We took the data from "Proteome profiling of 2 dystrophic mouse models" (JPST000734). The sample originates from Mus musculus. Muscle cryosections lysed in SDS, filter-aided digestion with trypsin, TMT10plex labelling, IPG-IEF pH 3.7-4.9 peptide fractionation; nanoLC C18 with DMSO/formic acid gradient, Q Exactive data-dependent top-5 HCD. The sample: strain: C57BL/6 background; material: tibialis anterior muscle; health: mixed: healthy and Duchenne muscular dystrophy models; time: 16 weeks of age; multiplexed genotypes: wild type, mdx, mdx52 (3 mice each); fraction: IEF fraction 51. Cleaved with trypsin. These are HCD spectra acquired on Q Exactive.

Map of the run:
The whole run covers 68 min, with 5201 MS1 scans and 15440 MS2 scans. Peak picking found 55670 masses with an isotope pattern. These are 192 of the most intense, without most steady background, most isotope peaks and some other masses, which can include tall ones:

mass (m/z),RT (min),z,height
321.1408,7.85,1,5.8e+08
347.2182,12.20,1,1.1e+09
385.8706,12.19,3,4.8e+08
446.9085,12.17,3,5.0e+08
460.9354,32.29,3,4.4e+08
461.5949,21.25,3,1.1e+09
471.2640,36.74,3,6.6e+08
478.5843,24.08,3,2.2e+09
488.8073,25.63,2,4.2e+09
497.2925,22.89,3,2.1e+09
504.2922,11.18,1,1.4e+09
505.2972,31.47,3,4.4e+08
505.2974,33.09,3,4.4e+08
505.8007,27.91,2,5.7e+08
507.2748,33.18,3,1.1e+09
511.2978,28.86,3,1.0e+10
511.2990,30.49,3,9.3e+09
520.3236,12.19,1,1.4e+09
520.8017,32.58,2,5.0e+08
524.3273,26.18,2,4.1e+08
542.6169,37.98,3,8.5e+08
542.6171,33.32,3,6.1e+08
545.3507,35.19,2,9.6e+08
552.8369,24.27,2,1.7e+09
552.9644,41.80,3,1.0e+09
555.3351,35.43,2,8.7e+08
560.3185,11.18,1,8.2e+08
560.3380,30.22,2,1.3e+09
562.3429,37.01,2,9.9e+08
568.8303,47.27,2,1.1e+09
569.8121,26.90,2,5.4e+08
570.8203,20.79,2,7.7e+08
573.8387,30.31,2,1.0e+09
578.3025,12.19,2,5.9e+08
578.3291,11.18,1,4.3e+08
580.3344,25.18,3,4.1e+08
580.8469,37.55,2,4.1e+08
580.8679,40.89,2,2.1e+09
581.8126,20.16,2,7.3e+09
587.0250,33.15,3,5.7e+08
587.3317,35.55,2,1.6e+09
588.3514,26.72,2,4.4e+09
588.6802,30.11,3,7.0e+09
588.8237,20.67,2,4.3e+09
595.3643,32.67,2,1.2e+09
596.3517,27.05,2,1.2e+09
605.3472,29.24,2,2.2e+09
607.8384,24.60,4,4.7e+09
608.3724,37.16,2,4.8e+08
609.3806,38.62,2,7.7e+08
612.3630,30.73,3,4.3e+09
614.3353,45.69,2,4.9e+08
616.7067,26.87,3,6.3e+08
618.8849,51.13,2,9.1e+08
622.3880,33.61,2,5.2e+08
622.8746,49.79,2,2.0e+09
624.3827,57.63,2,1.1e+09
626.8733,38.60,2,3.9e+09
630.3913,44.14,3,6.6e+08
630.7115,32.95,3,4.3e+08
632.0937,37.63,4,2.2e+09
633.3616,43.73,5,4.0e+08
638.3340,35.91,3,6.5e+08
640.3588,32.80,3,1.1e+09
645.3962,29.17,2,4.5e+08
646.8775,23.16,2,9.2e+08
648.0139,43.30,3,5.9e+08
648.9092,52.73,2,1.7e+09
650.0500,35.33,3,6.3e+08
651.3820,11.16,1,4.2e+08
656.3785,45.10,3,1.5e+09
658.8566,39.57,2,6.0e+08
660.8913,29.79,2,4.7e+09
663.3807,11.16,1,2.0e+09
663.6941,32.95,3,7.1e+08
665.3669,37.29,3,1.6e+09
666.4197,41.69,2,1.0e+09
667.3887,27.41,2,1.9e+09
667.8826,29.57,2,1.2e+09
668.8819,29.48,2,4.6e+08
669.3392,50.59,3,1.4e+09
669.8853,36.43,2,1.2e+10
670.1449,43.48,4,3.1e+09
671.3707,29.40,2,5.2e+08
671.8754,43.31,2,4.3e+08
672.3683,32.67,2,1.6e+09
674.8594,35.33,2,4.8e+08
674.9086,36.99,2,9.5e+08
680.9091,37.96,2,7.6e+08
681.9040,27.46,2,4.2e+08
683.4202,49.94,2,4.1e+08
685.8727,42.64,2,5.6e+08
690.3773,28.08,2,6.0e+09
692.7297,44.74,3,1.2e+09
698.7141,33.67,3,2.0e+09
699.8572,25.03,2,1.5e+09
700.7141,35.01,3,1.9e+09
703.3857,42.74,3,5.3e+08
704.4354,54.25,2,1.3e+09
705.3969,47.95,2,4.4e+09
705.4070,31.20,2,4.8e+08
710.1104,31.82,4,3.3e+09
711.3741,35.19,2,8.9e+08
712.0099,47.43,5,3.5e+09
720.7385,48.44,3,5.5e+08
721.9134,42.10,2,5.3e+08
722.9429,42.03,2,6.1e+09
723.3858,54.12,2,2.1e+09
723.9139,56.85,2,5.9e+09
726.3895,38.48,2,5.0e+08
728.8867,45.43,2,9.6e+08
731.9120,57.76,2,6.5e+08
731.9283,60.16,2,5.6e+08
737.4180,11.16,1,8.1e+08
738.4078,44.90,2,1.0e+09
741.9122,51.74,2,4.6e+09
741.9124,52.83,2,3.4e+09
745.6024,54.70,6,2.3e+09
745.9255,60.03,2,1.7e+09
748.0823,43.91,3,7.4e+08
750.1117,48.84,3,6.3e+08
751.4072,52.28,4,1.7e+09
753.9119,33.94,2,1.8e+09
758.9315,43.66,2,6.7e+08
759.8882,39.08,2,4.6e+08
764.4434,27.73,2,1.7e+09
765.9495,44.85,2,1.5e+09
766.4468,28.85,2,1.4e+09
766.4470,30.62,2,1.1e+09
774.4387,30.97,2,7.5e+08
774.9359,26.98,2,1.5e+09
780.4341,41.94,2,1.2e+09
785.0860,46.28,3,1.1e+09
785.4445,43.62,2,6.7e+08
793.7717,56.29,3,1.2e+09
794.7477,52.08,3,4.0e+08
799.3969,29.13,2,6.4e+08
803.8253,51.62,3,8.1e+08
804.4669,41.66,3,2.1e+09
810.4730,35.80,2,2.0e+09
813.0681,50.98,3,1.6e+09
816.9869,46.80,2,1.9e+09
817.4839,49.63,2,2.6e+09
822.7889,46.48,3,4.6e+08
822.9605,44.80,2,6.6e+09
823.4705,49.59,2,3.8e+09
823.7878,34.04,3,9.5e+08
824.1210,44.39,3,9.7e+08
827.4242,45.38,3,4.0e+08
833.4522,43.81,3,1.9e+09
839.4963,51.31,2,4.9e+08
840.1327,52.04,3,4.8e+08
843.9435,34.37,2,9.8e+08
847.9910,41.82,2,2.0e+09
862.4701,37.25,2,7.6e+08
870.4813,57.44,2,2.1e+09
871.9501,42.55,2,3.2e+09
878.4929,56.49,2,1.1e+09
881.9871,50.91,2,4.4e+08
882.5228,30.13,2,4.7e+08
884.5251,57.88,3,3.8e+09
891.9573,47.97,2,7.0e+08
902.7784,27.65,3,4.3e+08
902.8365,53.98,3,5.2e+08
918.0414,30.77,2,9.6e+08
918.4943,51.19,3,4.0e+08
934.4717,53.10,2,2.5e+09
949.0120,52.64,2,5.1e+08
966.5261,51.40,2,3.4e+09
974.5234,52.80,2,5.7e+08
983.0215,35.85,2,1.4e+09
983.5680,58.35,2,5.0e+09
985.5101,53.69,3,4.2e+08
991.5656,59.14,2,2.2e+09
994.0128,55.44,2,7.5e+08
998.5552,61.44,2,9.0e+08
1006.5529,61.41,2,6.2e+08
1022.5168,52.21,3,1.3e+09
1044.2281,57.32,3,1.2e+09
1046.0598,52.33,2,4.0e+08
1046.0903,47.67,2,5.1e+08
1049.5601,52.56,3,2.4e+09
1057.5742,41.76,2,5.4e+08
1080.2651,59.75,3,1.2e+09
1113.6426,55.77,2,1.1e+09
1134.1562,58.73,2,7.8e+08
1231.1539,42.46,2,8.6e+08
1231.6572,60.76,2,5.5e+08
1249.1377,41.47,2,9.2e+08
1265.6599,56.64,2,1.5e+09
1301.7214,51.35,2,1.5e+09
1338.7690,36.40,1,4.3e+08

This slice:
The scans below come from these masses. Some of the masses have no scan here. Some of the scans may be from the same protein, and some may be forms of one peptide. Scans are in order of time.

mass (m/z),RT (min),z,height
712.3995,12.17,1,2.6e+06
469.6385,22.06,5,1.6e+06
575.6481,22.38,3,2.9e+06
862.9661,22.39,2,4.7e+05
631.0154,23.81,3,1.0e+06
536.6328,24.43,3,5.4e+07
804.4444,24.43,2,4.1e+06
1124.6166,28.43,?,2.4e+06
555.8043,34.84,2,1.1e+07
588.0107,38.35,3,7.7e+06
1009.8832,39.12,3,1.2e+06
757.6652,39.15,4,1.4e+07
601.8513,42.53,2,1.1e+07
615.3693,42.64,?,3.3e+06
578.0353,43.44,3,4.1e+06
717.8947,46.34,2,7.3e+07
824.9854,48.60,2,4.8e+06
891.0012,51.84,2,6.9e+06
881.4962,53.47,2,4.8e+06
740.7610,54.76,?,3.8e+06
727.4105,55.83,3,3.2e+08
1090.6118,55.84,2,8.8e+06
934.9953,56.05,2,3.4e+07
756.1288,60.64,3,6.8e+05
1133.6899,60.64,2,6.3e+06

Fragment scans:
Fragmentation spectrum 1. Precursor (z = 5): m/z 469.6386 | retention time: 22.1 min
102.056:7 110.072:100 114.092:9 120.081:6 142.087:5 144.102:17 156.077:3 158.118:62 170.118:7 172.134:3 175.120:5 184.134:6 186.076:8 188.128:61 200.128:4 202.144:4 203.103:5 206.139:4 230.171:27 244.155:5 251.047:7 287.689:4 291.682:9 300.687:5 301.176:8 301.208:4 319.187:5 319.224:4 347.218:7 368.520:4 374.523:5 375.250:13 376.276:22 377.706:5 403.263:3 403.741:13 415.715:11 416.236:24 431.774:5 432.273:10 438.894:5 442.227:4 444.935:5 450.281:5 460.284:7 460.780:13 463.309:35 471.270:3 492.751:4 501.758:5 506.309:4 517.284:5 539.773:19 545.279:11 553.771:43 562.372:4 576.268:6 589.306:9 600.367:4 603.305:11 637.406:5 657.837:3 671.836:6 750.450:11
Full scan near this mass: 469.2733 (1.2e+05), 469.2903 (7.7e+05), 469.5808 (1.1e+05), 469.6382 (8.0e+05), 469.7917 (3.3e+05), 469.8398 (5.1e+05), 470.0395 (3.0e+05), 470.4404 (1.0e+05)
Explained peaks: {"376.276": "y(1)+ +K[+229.1629]", "463.309": "y(2)+ +S", "600.367": "y(3)+ +H", "300.687": "y(3)++", "501.758": "y(7)++", "301.208": "b(1)+ +[+229.1629]-A", "416.236": "b(2)+ +D", "545.279": "b(3)+ +E", "415.715": "b(5)++ +ER", "553.771": "b(7)++ +FE", "603.305": "b(8)++ +V", "671.836": "b(9)++ +H", "291.682": "y(3)-H2O++", "377.706": "y(5)-H2O++", "442.227": "y(6)-H2O++", "492.751": "y(7)-H2O++", "517.284": "a(3)+", "102.056": "E immonium", "110.072": "H immonium", "120.081": "F immonium", "230.171": "intact tag"}
Putative peptide: [+229.1629]-ADEERFEVHTEGDHSK[+229.1629] [99%]
Protein: Myomesin 2 (Myom2, Q14BI5)

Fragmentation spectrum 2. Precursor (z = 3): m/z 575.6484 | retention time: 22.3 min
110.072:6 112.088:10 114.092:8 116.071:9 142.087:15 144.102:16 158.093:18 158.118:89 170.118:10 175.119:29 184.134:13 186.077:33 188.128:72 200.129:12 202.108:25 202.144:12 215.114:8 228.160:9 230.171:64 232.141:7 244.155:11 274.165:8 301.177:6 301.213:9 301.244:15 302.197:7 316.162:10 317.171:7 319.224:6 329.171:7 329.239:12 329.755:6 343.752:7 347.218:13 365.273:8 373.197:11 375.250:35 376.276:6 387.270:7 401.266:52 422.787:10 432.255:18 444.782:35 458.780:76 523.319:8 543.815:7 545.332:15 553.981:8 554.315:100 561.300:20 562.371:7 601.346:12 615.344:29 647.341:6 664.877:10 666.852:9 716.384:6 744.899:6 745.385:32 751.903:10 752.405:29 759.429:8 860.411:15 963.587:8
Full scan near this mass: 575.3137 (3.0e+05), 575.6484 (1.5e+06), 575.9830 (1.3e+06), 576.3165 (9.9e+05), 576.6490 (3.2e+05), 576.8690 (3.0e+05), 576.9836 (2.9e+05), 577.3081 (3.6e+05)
Explained peaks: {"175.119": "y(1)+ +R", "232.141": "y(2)+ +G", "432.255": "y(4)+ +VT", "561.300": "y(5)+ +E", "329.239": "b(1)+ +[+229.1629]-V", "343.752": "b(2)++ +K[+229.1629]", "401.266": "b(3)++ +D", "458.780": "b(4)++ +D", "647.341": "b(7)++ +M[+15.9949]TE", "158.093": "y(1)-NH3+", "215.114": "y(2)-NH3+", "316.162": "y(3)-NH3+", "745.385": "y(7)-CH4SO+", "860.411": "y(8)-CH4SO+", "301.244": "a(1)+", "554.315": "parent-CH4SO+++", "112.088": "R-NH3 immonium", "230.171": "intact tag"}
Putative peptide: [+229.1629]-VK[+229.1629]DDM[+15.9949]TEVTGR [95%]
Protein: Protein argonaute-1 (Ago1, Q8CJG1)

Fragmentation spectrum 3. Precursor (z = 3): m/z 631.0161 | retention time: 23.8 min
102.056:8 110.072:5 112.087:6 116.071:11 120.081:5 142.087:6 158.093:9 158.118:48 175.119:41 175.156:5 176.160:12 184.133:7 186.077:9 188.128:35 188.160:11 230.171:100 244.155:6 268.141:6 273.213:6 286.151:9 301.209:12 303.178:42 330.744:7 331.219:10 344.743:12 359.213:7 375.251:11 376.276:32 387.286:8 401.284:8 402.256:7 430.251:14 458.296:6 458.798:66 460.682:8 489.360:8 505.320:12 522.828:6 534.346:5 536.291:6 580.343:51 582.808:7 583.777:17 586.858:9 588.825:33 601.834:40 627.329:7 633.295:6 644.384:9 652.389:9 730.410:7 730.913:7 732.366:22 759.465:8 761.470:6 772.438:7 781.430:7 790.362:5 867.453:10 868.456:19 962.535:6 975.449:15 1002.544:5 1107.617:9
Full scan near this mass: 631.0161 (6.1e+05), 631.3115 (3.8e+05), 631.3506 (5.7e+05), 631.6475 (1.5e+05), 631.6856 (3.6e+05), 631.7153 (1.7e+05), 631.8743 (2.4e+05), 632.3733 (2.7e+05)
Explained peaks: {"175.119": "y(1)+ +R", "303.178": "y(2)+ +Q", "633.295": "y(5)+ +SNE", "732.366": "y(6)+ +V", "975.449": "y(8)+ +QD", "331.219": "b(1)+ +[+229.1629]-T", "344.743": "b(2)++ +K[+229.1629]", "401.284": "b(3)++ +I", "458.798": "b(4)++ +D", "522.828": "b(5)++ +Q", "580.343": "b(6)++ +D", "730.410": "b(9)++ +VSN", "158.093": "y(1)-NH3+", "286.151": "y(2)-NH3+", "102.056": "E immonium", "112.087": "R-NH3 immonium", "230.171": "intact tag", "730.913": "b(9)++ isotope"}
Putative peptide: [+229.1629]-TK[+229.1629]IDQDVSNEQR [99%]
Protein: RIKEN cDNA 9930111J21 gene 1 (9930111J21Rik1, Q5SVP0)

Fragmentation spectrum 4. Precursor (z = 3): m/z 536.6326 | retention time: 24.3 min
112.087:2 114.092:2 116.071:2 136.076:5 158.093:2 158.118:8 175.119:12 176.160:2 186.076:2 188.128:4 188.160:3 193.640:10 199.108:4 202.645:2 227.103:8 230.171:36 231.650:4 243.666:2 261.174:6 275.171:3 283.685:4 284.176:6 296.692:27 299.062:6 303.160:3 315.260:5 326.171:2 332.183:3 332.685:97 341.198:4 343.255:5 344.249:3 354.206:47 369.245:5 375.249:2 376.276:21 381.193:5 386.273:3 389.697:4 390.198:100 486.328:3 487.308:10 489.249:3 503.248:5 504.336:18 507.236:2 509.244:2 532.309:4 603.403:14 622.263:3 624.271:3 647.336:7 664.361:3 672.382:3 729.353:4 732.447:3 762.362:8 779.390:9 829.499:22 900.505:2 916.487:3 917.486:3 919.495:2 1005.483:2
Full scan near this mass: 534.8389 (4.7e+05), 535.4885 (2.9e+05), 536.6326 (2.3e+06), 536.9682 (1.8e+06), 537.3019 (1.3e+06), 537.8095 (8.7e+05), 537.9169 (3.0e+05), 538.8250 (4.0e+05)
Explained peaks: {"376.276": "y(1)+ +K[+229.1629]", "504.336": "y(2)+ +Q", "603.403": "y(3)+ +V", "732.447": "y(4)+ +E", "829.499": "y(5)+ +P", "386.273": "b(1)+ +[+229.1629]-R", "193.640": "b(1)++", "275.171": "b(2)++ +Y", "664.361": "b(3)+ +D", "332.685": "b(3)++", "779.390": "b(4)+ +D", "390.198": "b(4)++", "1005.483": "b(6)+ +PE", "503.248": "b(6)++", "486.328": "y(2)-H2O+", "487.308": "y(2)-NH3+", "532.309": "b(2)-NH3+", "647.336": "b(3)-NH3+", "762.362": "b(4)-NH3+", "381.193": "b(4)-H2O++", "199.108": "internal PE-CO", "227.103": "internal PE", "326.171": "internal PEV", "112.087": "R-NH3 immonium", "136.076": "Y immonium", "230.171": "intact tag"}
Putative peptide: [+229.1629]-RYDDPEVQK[+229.1629] [99%]
Protein: Stress-70 protein, mitochondrial (Hspa9, P38647)

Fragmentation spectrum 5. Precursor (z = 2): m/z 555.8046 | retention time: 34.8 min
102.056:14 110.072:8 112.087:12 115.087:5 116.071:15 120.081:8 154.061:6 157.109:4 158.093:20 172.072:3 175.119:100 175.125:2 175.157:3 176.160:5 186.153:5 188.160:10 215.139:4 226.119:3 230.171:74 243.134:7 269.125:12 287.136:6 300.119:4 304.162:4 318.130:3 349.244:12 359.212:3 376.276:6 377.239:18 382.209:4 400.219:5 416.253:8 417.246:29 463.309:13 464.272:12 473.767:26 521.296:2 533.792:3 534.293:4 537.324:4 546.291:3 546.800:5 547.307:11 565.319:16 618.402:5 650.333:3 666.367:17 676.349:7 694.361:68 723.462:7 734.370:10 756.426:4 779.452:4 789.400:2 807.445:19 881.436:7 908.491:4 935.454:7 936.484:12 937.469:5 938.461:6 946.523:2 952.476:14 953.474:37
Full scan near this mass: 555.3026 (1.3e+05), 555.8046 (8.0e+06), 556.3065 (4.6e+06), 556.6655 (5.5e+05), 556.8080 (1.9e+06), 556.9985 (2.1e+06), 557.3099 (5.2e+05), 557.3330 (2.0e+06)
Explained peaks: {"175.119": "y(1)+ +R", "304.162": "y(2)+ +E", "417.246": "y(3)+ +L", "546.291": "y(4)+ +E", "734.370": "y(6)+ +ST", "377.239": "b(1)+ +[+229.1629]-F", "464.272": "b(2)+ +S", "565.319": "b(3)+ +T", "694.361": "b(4)+ +E", "807.445": "b(5)+ +L", "936.484": "b(6)+ +E", "157.109": "y(1)-H2O+", "158.093": "y(1)-NH3+", "287.136": "y(2)-NH3+", "400.219": "y(3)-NH3+", "547.307": "b(3)-H2O+", "676.349": "b(4)-H2O+", "349.244": "a(1)+", "537.324": "a(3)+", "666.367": "a(4)+", "779.452": "a(5)+", "908.491": "a(6)+", "546.800": "parent-H2O++", "215.139": "internal EL-CO", "243.134": "internal EL", "300.119": "internal STE-H2O", "318.130": "internal STE", "102.056": "E immonium", "112.087": "R-NH3 immonium", "120.081": "F immonium", "230.171": "intact tag"}
Putative peptide: [+229.1629]-FSTELER [99%]
Protein: Switch-associated protein 70 (Swap70, Q6A028)

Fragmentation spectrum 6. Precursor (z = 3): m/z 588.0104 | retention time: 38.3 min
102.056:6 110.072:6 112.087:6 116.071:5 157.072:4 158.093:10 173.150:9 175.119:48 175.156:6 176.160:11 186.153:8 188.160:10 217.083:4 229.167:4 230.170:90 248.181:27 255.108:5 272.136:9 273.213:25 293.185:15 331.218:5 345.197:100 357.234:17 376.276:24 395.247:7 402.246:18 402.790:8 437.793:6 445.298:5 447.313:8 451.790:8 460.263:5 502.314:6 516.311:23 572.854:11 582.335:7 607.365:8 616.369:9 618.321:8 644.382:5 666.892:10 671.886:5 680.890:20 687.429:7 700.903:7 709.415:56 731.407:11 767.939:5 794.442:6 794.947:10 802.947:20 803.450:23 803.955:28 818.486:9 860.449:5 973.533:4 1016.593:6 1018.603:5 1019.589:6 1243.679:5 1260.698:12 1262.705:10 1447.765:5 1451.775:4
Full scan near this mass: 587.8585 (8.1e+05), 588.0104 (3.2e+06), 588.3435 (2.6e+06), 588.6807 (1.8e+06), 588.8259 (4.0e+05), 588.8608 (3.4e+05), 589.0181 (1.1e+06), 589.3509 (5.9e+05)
Explained peaks: {"175.119": "y(1)+ +R", "402.246": "y(3)+ +LN", "618.321": "y(5)+ +SE", "731.407": "y(6)+ +I", "860.449": "y(7)+ +E", "973.533": "y(8)+ +I", "709.415": "y(10)++ +SK[+229.1629]", "345.197": "b(1)+ +[+229.1629]-N[+0.9840]", "395.247": "b(3)++ +SK[+229.1629]", "451.790": "b(4)++ +I", "516.311": "b(5)++ +E", "572.854": "b(6)++ +I", "616.369": "b(7)++ +S", "680.890": "b(8)++ +E", "158.093": "y(1)-NH3+", "272.136": "y(2)-NH3+", "700.903": "y(10)-NH3++", "607.365": "b(7)-H2O++", "671.886": "b(8)-H2O++", "582.335": "parent-NH3+++", "217.083": "internal SE", "445.298": "internal SK[+229.1629]", "687.429": "internal SK[+229.1629]IE", "102.056": "E immonium", "112.087": "R-NH3 immonium", "230.170": "intact tag"}
Putative peptide: [+229.1629]-N[+0.9840]SK[+229.1629]IEISELNR [99%]
Protein: Keratin, type II cytoskeletal 1 (KRT1, P04264, Homo sapiens) (or a close relative), a common contaminant

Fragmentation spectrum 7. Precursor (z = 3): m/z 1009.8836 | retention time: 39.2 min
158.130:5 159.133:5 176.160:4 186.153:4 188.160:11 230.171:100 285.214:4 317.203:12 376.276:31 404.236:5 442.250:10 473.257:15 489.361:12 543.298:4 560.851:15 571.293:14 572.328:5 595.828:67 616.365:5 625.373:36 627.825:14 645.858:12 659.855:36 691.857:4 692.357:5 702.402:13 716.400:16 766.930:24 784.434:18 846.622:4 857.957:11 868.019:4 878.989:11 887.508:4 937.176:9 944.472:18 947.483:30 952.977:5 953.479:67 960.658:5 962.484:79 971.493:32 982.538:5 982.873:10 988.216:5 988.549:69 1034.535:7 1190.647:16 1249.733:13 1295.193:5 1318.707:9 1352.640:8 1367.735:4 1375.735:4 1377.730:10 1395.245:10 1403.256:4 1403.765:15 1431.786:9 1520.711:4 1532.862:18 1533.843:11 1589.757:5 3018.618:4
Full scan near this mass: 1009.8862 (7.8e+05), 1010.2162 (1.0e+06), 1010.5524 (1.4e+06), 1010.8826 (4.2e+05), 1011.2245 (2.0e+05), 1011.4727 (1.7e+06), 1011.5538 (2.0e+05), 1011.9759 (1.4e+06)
Explained peaks: {"376.276": "y(1)+ +K[+229.1629]", "489.361": "y(2)+ +L", "846.622": "y(3)+ +K[+229.1629]", "960.658": "y(4)+ +N", "560.851": "y(5)++ +C[+57.0215]", "1249.733": "y(6)+ +E", "625.373": "y(6)++", "1532.862": "y(9)+ +PAD", "766.930": "y(9)++", "887.508": "y(11)++ +QL", "627.825": "b(6)++", "691.857": "b(7)++ +Q", "616.365": "y(6)-H2O++", "878.989": "y(11)-NH3++", "442.250": "b(2)-CH4SO+", "571.293": "b(3)-CH4SO+", "1190.647": "b(6)-CH4SO+", "1318.707": "b(7)-CH4SO+", "1431.786": "b(8)-CH4SO+", "988.549": "parent-CH4SO+++", "230.171": "intact tag", "692.357": "b(7)++ isotope"}
Putative peptide: [+229.1629]-M[+15.9949]EEFK[+229.1629]DQLPADEC[+57.0215]NK[+229.1629]LK[+229.1629] [99%]
Protein: Stress-70 protein, mitochondrial (Hspa9, P38647)

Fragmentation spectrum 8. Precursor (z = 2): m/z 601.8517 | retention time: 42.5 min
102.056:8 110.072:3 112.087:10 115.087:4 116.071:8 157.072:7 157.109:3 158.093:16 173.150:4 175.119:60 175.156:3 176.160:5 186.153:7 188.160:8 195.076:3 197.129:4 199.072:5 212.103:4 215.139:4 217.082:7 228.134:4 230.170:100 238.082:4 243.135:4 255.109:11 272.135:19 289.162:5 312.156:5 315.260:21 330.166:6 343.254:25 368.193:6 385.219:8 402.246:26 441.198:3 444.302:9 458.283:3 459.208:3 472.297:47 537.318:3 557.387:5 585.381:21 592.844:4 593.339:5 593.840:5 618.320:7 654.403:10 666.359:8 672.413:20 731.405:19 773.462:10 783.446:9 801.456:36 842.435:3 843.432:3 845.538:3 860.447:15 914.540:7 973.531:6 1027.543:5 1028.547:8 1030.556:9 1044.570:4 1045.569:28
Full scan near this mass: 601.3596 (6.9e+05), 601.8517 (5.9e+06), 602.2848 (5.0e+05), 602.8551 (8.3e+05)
Relative to scan 6, the neutral mass is about 559.32 Da lighter. The peaks in common include that scan's y(1)+, y(3)+, y(5)+, y(6)+ and y(7)+.
Explained peaks: {"175.119": "y(1)+ +R", "289.162": "y(2)+ +N", "402.246": "y(3)+ +L", "618.320": "y(5)+ +SE", "731.405": "y(6)+ +I", "860.447": "y(7)+ +E", "343.254": "b(1)+ +[+229.1629]-I", "472.297": "b(2)+ +E", "585.381": "b(3)+ +I", "672.413": "b(4)+ +S", "801.456": "b(5)+ +E", "914.540": "b(6)+ +L", "157.109": "y(1)-H2O+", "158.093": "y(1)-NH3+", "272.135": "y(2)-NH3+", "385.219": "y(3)-NH3+", "842.435": "y(7)-H2O+", "654.403": "b(4)-H2O+", "783.446": "b(5)-H2O+", "315.260": "a(1)+", "444.302": "a(2)+", "557.387": "a(3)+", "773.462": "a(5)+", "592.844": "parent-H2O++", "593.339": "parent-NH3++", "199.072": "internal SE-H2O", "215.139": "internal EI-CO", "217.082": "internal SE", "228.134": "internal LN", "243.135": "internal EI", "312.156": "internal EIS-H2O", "330.166": "internal EIS", "459.208": "internal EISE", "102.056": "E immonium", "112.087": "R-NH3 immonium", "230.170": "intact tag", "593.840": "parent-NH3++ isotope"}
Putative peptide: [+229.1629]-IEISELNR [99%]
Protein: Keratin, type II cytoskeletal 1 (KRT1, P04264, Homo sapiens) (or a close relative), a common contaminant

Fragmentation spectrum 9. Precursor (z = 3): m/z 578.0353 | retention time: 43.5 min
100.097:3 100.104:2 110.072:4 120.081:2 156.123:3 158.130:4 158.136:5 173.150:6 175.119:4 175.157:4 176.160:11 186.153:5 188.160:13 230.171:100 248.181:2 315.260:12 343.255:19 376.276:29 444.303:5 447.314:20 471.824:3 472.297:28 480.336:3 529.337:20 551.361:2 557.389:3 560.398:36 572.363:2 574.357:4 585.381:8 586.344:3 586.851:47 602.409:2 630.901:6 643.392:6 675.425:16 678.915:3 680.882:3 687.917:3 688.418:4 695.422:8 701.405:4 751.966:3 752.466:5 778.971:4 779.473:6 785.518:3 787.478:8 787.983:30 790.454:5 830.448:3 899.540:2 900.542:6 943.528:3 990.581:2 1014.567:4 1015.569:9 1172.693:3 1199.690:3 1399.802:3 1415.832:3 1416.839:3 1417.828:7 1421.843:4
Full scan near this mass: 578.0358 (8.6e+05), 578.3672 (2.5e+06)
Explained peaks: {"376.276": "y(1)+ +K[+229.1629]", "447.314": "y(2)+ +A", "560.398": "y(3)+ +L", "675.425": "y(4)+ +D", "790.454": "y(5)+ +D", "574.357": "y(6)++ +K[+229.1629]", "630.901": "y(7)++ +I", "695.422": "y(8)++ +E", "343.255": "b(1)+ +[+229.1629]-L", "472.297": "b(2)+ +E", "585.381": "b(3)+ +I", "471.824": "b(4)++ +K[+229.1629]", "529.337": "b(5)++ +D", "1172.693": "b(6)+ +D", "586.851": "b(6)++", "643.392": "b(7)++ +L", "678.915": "b(8)++ +A", "315.260": "a(1)+", "444.303": "a(2)+", "557.389": "a(3)+", "572.363": "parent-NH3+++", "701.405": "internal IK[+229.1629]DD", "230.171": "intact tag"}
Putative peptide: [+229.1629]-LEIK[+229.1629]DDLAK[+229.1629] [99%]
Protein: Sterile alpha motif domain-containing protein 9-like (Samd9l, Q69Z37)

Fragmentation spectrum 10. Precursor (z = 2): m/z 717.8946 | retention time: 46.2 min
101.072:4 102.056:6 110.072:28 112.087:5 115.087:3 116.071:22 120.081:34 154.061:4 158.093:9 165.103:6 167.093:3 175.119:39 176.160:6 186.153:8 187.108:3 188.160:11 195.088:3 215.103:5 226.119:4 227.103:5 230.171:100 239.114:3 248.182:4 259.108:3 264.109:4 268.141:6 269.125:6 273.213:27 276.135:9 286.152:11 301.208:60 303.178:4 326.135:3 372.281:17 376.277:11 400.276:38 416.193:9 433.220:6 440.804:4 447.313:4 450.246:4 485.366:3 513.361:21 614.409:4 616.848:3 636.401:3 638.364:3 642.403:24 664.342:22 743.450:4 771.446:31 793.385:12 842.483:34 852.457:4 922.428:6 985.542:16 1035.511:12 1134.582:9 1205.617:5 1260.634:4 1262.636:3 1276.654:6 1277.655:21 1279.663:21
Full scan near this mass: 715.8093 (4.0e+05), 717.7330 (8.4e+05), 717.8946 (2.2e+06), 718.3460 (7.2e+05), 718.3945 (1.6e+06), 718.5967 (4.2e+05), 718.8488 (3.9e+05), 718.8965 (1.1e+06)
Explained peaks: {"175.119": "y(1)+ +R", "303.178": "y(2)+ +Q", "450.246": "y(3)+ +F", "664.342": "y(5)+ +AE[+14.0157]", "793.385": "y(6)+ +E", "922.428": "y(7)+ +E", "1035.511": "y(8)+ +L", "1134.582": "y(9)+ +V", "301.208": "b(1)+ +[+229.1629]-A", "400.276": "b(2)+ +V", "513.361": "b(3)+ +L", "642.403": "b(4)+ +E", "771.446": "b(5)+ +E", "842.483": "b(6)+ +A", "985.542": "b(7)+ +E[+14.0157]", "158.093": "y(1)-NH3+", "286.152": "y(2)-NH3+", "433.220": "y(3)-NH3+", "273.213": "a(1)+", "372.281": "a(2)+", "485.366": "a(3)+", "614.409": "a(4)+", "743.450": "a(5)+", "187.108": "internal AE[+14.0157]-CO", "215.103": "internal AE[+14.0157]", "276.135": "internal FQ", "101.072": "Q immonium", "102.056": "E immonium", "112.087": "R-NH3 immonium", "120.081": "F immonium", "230.171": "intact tag"}
Putative peptide: [+229.1629]-AVLEEAE[+14.0157]FQR [90%]
Protein: Myomesin 2 (Myom2, Q14BI5)

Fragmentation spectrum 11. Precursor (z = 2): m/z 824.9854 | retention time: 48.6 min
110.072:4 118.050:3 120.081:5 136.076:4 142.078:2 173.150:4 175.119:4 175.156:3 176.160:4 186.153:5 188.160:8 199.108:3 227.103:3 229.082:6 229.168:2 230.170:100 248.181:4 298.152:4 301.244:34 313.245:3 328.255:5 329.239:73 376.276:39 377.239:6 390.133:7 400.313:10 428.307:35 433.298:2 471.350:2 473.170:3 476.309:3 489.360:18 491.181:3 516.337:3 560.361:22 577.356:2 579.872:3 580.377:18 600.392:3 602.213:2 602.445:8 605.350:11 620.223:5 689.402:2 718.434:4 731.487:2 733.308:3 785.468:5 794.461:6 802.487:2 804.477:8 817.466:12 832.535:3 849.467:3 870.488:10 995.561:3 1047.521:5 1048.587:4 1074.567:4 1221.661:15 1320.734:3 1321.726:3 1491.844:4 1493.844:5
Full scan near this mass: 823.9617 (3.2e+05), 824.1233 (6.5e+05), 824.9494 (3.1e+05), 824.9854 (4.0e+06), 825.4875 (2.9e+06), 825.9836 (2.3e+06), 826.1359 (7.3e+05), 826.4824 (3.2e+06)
Explained peaks: {"376.276": "y(1)+ +K[+229.1629]", "489.360": "y(2)+ +L", "602.445": "y(3)+ +I", "731.487": "y(4)+ +E", "832.535": "y(5)+ +T", "995.561": "y(6)+ +M[+31.9898]", "1221.661": "y(8)+ +PE", "1320.734": "y(9)+ +V", "329.239": "b(1)+ +[+229.1629]-V", "428.307": "b(2)+ +V", "1047.521": "b(7)+", "471.350": "y(2)-H2O+", "301.244": "a(1)+", "400.313": "a(2)+", "199.108": "internal PE-CO", "227.103": "internal PE", "390.133": "internal PEM[+31.9898]", "491.181": "internal PEM[+31.9898]T", "620.223": "internal PEM[+31.9898]TE", "733.308": "internal PEM[+31.9898]TEI", "230.170": "intact tag", "1321.726": "y(9)+ isotope"}
Putative peptide: [+229.1629]-VVPEM[+31.9898]TEILK[+229.1629] [90%]
Protein: Electron transfer flavoprotein subunit alpha, mitochondrial (Etfa, Q99LC5)

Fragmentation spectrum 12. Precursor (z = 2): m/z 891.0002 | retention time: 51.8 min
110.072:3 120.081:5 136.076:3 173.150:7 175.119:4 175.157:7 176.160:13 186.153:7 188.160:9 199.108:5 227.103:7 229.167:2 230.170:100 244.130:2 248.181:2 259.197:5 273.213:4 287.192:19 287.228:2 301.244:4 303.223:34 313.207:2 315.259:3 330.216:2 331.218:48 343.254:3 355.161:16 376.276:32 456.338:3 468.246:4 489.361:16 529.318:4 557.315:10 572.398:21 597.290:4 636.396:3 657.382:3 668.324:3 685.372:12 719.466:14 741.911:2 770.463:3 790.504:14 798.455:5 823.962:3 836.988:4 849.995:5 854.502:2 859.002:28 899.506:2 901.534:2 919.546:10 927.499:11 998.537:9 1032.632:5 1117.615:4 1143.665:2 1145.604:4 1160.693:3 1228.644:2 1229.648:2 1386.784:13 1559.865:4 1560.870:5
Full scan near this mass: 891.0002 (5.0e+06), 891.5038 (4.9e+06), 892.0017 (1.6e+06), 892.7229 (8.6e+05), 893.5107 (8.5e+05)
Explained peaks: {"376.276": "y(1)+ +K[+229.1629]", "489.361": "y(2)+ +L", "636.396": "y(3)+ +M[+15.9949]", "854.502": "y(5)+ +AF", "331.218": "b(1)+ +[+229.1629]-T", "557.315": "b(3)+ +PE", "685.372": "b(4)+ +Q", "798.455": "b(5)+ +L", "927.499": "b(6)+ +E", "998.537": "b(7)+ +A", "1145.604": "b(8)+ +F", "572.398": "y(3)-CH4SO+", "719.466": "y(4)-CH4SO+", "790.504": "y(5)-CH4SO+", "919.546": "y(6)-CH4SO+", "1032.632": "y(7)-CH4SO+", "1160.693": "y(8)-CH4SO+", "1386.784": "y(10)-CH4SO+", "1228.644": "b(9)-CH4SO+", "303.223": "a(1)+", "529.318": "a(3)+", "657.382": "a(4)+", "770.463": "a(5)+", "899.506": "a(6)+", "1117.615": "a(8)+", "859.002": "parent-CH4SO++", "355.161": "internal PEQ", "468.246": "internal PEQL", "597.290": "internal PEQLE", "668.324": "internal PEQLEA", "120.081": "F immonium", "230.170": "intact tag", "1229.648": "b(9)-CH4SO+ isotope"}
Putative peptide: [+229.1629]-TPEQLEAFM[+15.9949]LK[+229.1629] [99%]
Protein: Proton-coupled zinc antiporter SLC30A9, mitochondrial (Slc30a9, Q5IRJ6)

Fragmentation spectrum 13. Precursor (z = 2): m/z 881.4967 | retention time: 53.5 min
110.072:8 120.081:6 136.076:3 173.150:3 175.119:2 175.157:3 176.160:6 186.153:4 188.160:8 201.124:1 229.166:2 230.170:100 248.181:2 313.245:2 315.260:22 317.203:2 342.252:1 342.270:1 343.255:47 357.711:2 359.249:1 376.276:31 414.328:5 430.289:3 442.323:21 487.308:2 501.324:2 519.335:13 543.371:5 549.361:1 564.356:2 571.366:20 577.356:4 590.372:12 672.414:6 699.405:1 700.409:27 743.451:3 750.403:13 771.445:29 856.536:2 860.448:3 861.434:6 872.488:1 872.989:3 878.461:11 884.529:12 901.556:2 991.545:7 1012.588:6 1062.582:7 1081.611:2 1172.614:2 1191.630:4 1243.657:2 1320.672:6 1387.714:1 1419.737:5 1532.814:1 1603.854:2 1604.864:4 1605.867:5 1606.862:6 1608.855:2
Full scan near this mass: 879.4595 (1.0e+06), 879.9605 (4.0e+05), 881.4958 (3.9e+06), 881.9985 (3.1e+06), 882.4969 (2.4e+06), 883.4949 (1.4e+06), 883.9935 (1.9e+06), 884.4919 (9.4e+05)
Explained peaks: {"376.276": "y(1)+ +K[+229.1629]", "519.335": "y(2)+ +E[+14.0157]", "590.372": "y(3)+ +A", "750.403": "y(4)+ +C[+57.0215]", "878.461": "y(5)+ +Q", "991.545": "y(6)+ +I", "1062.582": "y(7)+ +A", "1191.630": "y(8)+ +E", "1320.672": "y(9)+ +E", "1419.737": "y(10)+ +V", "343.255": "b(1)+ +[+229.1629]-L", "442.323": "b(2)+ +V", "571.366": "b(3)+ +E", "700.409": "b(4)+ +E", "771.445": "b(5)+ +A", "884.529": "b(6)+ +I", "1012.588": "b(7)+ +Q", "1172.614": "b(8)+ +C[+57.0215]", "1243.657": "b(9)+ +A", "359.249": "y(1)-NH3+", "501.324": "y(2)-H2O+", "860.448": "y(5)-H2O+", "861.434": "y(5)-NH3+", "315.260": "a(1)+", "414.328": "a(2)+", "543.371": "a(3)+", "672.414": "a(4)+", "743.451": "a(5)+", "856.536": "a(6)+", "872.488": "parent-H2O++", "872.989": "parent-NH3++", "230.170": "intact tag"}
Putative peptide: [+229.1629]-LVEEAIQC[+57.0215]AE[+14.0157]K[+229.1629] [90%]
Protein: Enoyl-CoA hydratase, mitochondrial (Echs1, Q8BH95)

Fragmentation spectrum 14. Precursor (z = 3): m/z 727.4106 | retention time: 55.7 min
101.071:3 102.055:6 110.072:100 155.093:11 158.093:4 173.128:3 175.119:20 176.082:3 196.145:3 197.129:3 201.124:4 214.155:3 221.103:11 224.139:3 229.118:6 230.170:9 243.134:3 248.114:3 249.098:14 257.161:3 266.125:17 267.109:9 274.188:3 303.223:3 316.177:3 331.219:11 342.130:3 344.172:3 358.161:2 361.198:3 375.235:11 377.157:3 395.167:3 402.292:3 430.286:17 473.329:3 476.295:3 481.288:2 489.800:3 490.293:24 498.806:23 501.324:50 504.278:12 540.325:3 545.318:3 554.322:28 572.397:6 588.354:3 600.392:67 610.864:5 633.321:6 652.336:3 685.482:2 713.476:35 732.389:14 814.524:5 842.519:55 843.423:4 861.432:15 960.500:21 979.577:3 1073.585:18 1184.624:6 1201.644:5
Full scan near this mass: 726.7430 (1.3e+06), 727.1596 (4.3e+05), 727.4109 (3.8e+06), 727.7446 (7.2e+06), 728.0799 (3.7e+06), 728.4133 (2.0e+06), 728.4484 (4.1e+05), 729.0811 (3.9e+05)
Explained peaks: {"175.119": "y(1)+ +R", "274.188": "y(2)+ +V", "375.235": "y(3)+ +T", "504.278": "y(4)+ +E", "633.321": "y(5)+ +E", "732.389": "y(6)+ +V", "861.432": "y(7)+ +E", "960.500": "y(8)+ +V", "1073.585": "y(9)+ +L", "1201.644": "y(10)+ +Q", "331.219": "b(1)+ +[+229.1629]-T", "430.286": "b(2)+ +V", "501.324": "b(3)+ +A", "600.392": "b(4)+ +V", "713.476": "b(5)+ +L", "842.519": "b(6)+ +E", "979.577": "b(7)+ +H", "490.293": "b(7)++", "554.322": "b(8)++ +Q", "610.864": "b(9)++ +L", "158.093": "y(1)-NH3+", "257.161": "y(2)-NH3+", "843.423": "y(7)-H2O+", "1184.624": "y(10)-NH3+", "481.288": "b(7)-H2O++", "545.318": "b(8)-H2O++", "303.223": "a(1)+", "402.292": "a(2)+", "473.329": "a(3)+", "572.397": "a(4)+", "685.482": "a(5)+", "814.524": "a(6)+", "173.128": "internal TV-CO", "201.124": "internal TV", "229.118": "internal VE", "243.134": "internal LE", "249.098": "internal EH-H2O", "266.125": "internal HQ", "267.109": "internal EH", "358.161": "internal EVE", "377.157": "internal EHQ-H2O", "395.167": "internal EHQ", "101.071": "Q immonium", "102.055": "E immonium", "110.072": "H immonium", "230.170": "intact tag"}
Putative peptide: [+229.1629]-TVAVLEHQLVEVEETVR [99%]
Protein: Tripartite motif-containing protein 72 (Trim72, Q1XH17)

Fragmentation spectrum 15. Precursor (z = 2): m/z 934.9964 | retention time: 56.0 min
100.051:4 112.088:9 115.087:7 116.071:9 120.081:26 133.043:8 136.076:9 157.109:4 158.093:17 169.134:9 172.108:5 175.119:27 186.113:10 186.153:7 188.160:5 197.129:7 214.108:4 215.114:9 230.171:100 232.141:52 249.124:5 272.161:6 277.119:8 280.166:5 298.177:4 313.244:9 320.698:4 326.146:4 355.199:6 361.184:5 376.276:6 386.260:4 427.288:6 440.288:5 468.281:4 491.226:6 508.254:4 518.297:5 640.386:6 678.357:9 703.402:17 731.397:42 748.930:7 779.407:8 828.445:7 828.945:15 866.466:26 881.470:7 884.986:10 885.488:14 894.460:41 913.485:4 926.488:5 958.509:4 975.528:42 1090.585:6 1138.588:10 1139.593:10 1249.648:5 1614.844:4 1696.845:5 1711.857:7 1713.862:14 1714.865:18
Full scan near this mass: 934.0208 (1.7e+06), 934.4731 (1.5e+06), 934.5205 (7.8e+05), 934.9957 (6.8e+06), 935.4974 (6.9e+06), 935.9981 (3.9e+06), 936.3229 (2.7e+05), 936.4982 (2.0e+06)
Explained peaks: {"175.119": "y(1)+ +R", "232.141": "y(2)+ +G", "361.184": "y(3)+ +E", "508.254": "y(4)+ +F", "678.357": "y(6)+ +GL", "779.407": "y(7)+ +T", "975.528": "y(9)+ +PV", "1138.588": "y(10)+ +Y", "731.397": "b(3)+ +[+229.1629]-IC[+57.0215]K[+100.0160]", "894.460": "b(4)+ +Y", "1090.585": "b(6)+ +PV", "157.109": "y(1)-H2O+", "158.093": "y(1)-NH3+", "215.114": "y(2)-NH3+", "491.226": "y(4)-NH3+", "958.509": "y(9)-NH3+", "703.402": "a(3)+", "866.466": "a(4)+", "926.488": "parent-NH3++", "169.134": "internal PV-CO", "197.129": "internal PV", "249.124": "internal FE-CO", "272.161": "internal TGL", "277.119": "internal FE", "280.166": "internal PVT-H2O", "298.177": "internal PVT", "355.199": "internal PVTG", "468.281": "internal PVTGL", "112.088": "R-NH3 immonium", "120.081": "F immonium", "133.043": "C(cam) immonium", "136.076": "Y immonium", "230.171": "intact tag", "1139.593": "y(10)+ isotope"}
Putative peptide: [+229.1629]-IC[+57.0215]K[+100.0160]YPVTGLFEGR [90%]
Protein: Myomesin 2 (Myom2, Q14BI5)

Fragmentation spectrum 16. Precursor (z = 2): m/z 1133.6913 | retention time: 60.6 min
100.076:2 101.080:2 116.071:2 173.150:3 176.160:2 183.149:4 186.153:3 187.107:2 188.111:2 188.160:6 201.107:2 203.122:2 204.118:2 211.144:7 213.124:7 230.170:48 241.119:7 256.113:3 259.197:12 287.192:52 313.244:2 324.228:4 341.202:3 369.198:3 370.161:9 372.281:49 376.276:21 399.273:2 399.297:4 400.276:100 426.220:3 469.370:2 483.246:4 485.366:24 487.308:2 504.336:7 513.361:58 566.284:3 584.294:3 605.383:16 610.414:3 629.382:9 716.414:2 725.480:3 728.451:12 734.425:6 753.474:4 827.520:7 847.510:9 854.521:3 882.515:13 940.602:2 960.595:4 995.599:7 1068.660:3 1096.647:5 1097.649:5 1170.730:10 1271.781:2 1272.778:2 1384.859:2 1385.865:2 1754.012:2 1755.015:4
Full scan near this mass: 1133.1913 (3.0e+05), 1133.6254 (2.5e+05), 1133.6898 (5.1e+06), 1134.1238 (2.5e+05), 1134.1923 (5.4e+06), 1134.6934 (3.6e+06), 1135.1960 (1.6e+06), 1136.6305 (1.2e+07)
Explained peaks: {"376.276": "y(1)+ +K[+229.1629]", "504.336": "y(2)+ +Q", "605.383": "y(3)+ +T", "734.425": "y(4)+ +E", "847.510": "y(5)+ +L", "960.595": "y(6)+ +I", "1170.730": "y(8)+ +PL", "1271.781": "y(9)+ +T", "1384.859": "y(10)+ +L", "1754.012": "y(13)+ +PE[+14.0157]E", "287.192": "b(1)+ +[+229.1629]-G", "400.276": "b(2)+ +L", "513.361": "b(3)+ +L", "610.414": "b(4)+ +P", "753.474": "b(5)+ +E[+14.0157]", "882.515": "b(6)+ +E", "995.599": "b(7)+ +L", "1096.647": "b(8)+ +T", "487.308": "y(2)-NH3+", "716.414": "y(4)-H2O+", "259.197": "a(1)+", "372.281": "a(2)+", "485.366": "a(3)+", "725.480": "a(5)+", "854.521": "a(6)+", "183.149": "internal LP-CO", "211.144": "internal LP", "213.124": "internal PE[+14.0157]-CO", "241.119": "internal PE[+14.0157]", "324.228": "internal LLP", "370.161": "internal PE[+14.0157]E", "483.246": "internal LPE[+14.0157]E", "584.294": "internal PE[+14.0157]ELT", "230.170": "intact tag", "1097.649": "b(8)+ isotope", "1272.778": "y(9)+ isotope", "1385.865": "y(10)+ isotope", "1755.015": "y(13)+ isotope"}
Putative peptide: [+229.1629]-GLLPE[+14.0157]ELTPLILETQK[+229.1629] [85%]
Protein: Electron transfer flavoprotein subunit alpha, mitochondrial (Etfa, Q99LC5)

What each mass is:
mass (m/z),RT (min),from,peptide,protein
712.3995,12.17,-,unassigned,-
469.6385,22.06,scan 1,[+229.1629]-ADEERFEVHTEGDHSK[+229.1629],Myom2
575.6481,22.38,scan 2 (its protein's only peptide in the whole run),[+229.1629]-VK[+229.1629]DDM[+15.9949]TEVTGR,Ago1 (rests on one peptide)
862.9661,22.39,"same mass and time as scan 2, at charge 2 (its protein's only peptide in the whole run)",[+229.1629]-VK[+229.1629]DDM[+15.9949]TEVTGR,Ago1 (rests on one peptide)
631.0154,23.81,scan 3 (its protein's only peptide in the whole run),[+229.1629]-TK[+229.1629]IDQDVSNEQR,RIKEN cDNA 9930111J21 gene 1 (Q5SVP0) (rests on one peptide)
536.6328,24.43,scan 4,[+229.1629]-RYDDPEVQK[+229.1629],Hspa9
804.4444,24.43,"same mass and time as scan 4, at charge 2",[+229.1629]-RYDDPEVQK[+229.1629],Hspa9
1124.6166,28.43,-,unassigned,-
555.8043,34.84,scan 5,[+229.1629]-FSTELER,Swap70
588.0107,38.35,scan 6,[+229.1629]-N[+0.9840]SK[+229.1629]IEISELNR,"KRT1 of Homo sapiens (or a close relative), a contaminant"
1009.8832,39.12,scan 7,[+229.1629]-M[+15.9949]EEFK[+229.1629]DQLPADEC[+57.0215]NK[+229.1629]LK[+229.1629],Hspa9
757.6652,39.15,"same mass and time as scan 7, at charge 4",[+229.1629]-M[+15.9949]EEFK[+229.1629]DQLPADEC[+57.0215]NK[+229.1629]LK[+229.1629],Hspa9
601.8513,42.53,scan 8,[+229.1629]-IEISELNR,"KRT1 of Homo sapiens (or a close relative), a contaminant"
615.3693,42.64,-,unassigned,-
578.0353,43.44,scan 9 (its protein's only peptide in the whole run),[+229.1629]-LEIK[+229.1629]DDLAK[+229.1629],Samd9l (rests on one peptide)
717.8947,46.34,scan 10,[+229.1629]-AVLEEAE[+14.0157]FQR,Myom2
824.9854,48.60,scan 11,[+229.1629]-VVPEM[+31.9898]TEILK[+229.1629],Etfa
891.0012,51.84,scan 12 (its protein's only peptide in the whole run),[+229.1629]-TPEQLEAFM[+15.9949]LK[+229.1629],Slc30a9 (rests on one peptide)
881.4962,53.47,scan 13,[+229.1629]-LVEEAIQC[+57.0215]AE[+14.0157]K[+229.1629],Echs1
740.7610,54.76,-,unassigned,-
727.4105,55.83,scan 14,[+229.1629]-TVAVLEHQLVEVEETVR,Trim72
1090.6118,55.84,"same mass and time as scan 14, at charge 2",[+229.1629]-TVAVLEHQLVEVEETVR,Trim72
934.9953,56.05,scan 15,[+229.1629]-IC[+57.0215]K[+100.0160]YPVTGLFEGR,Myom2
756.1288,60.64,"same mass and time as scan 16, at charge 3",[+229.1629]-GLLPE[+14.0157]ELTPLILETQK[+229.1629],Etfa
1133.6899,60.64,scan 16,[+229.1629]-GLLPE[+14.0157]ELTPLILETQK[+229.1629],Etfa

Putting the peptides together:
- Scans 1, 10 and 15: 3 peptides of Myomesin 2 (Myom2, Q14BI5). These scans cover residues 439-451, 951-966 and 1112-1121 of its 1463 residues.
- Scans 4 and 7: 2 peptides of Stress-70 protein, mitochondrial (Hspa9, P38647). These scans cover residues 127-135 and 596-612 of its 679 residues.
- Scans 6 and 8: 2 peptides of Keratin, type II cytoskeletal 1 (KRT1, P04264, Homo sapiens), a common contaminant. These scans cover residues 393-403 of its 644 residues.
- Scans 11 and 16: 2 peptides of Electron transfer flavoprotein subunit alpha, mitochondrial (Etfa, Q99LC5). These scans cover residues 86-101 and 322-331 of its 333 residues.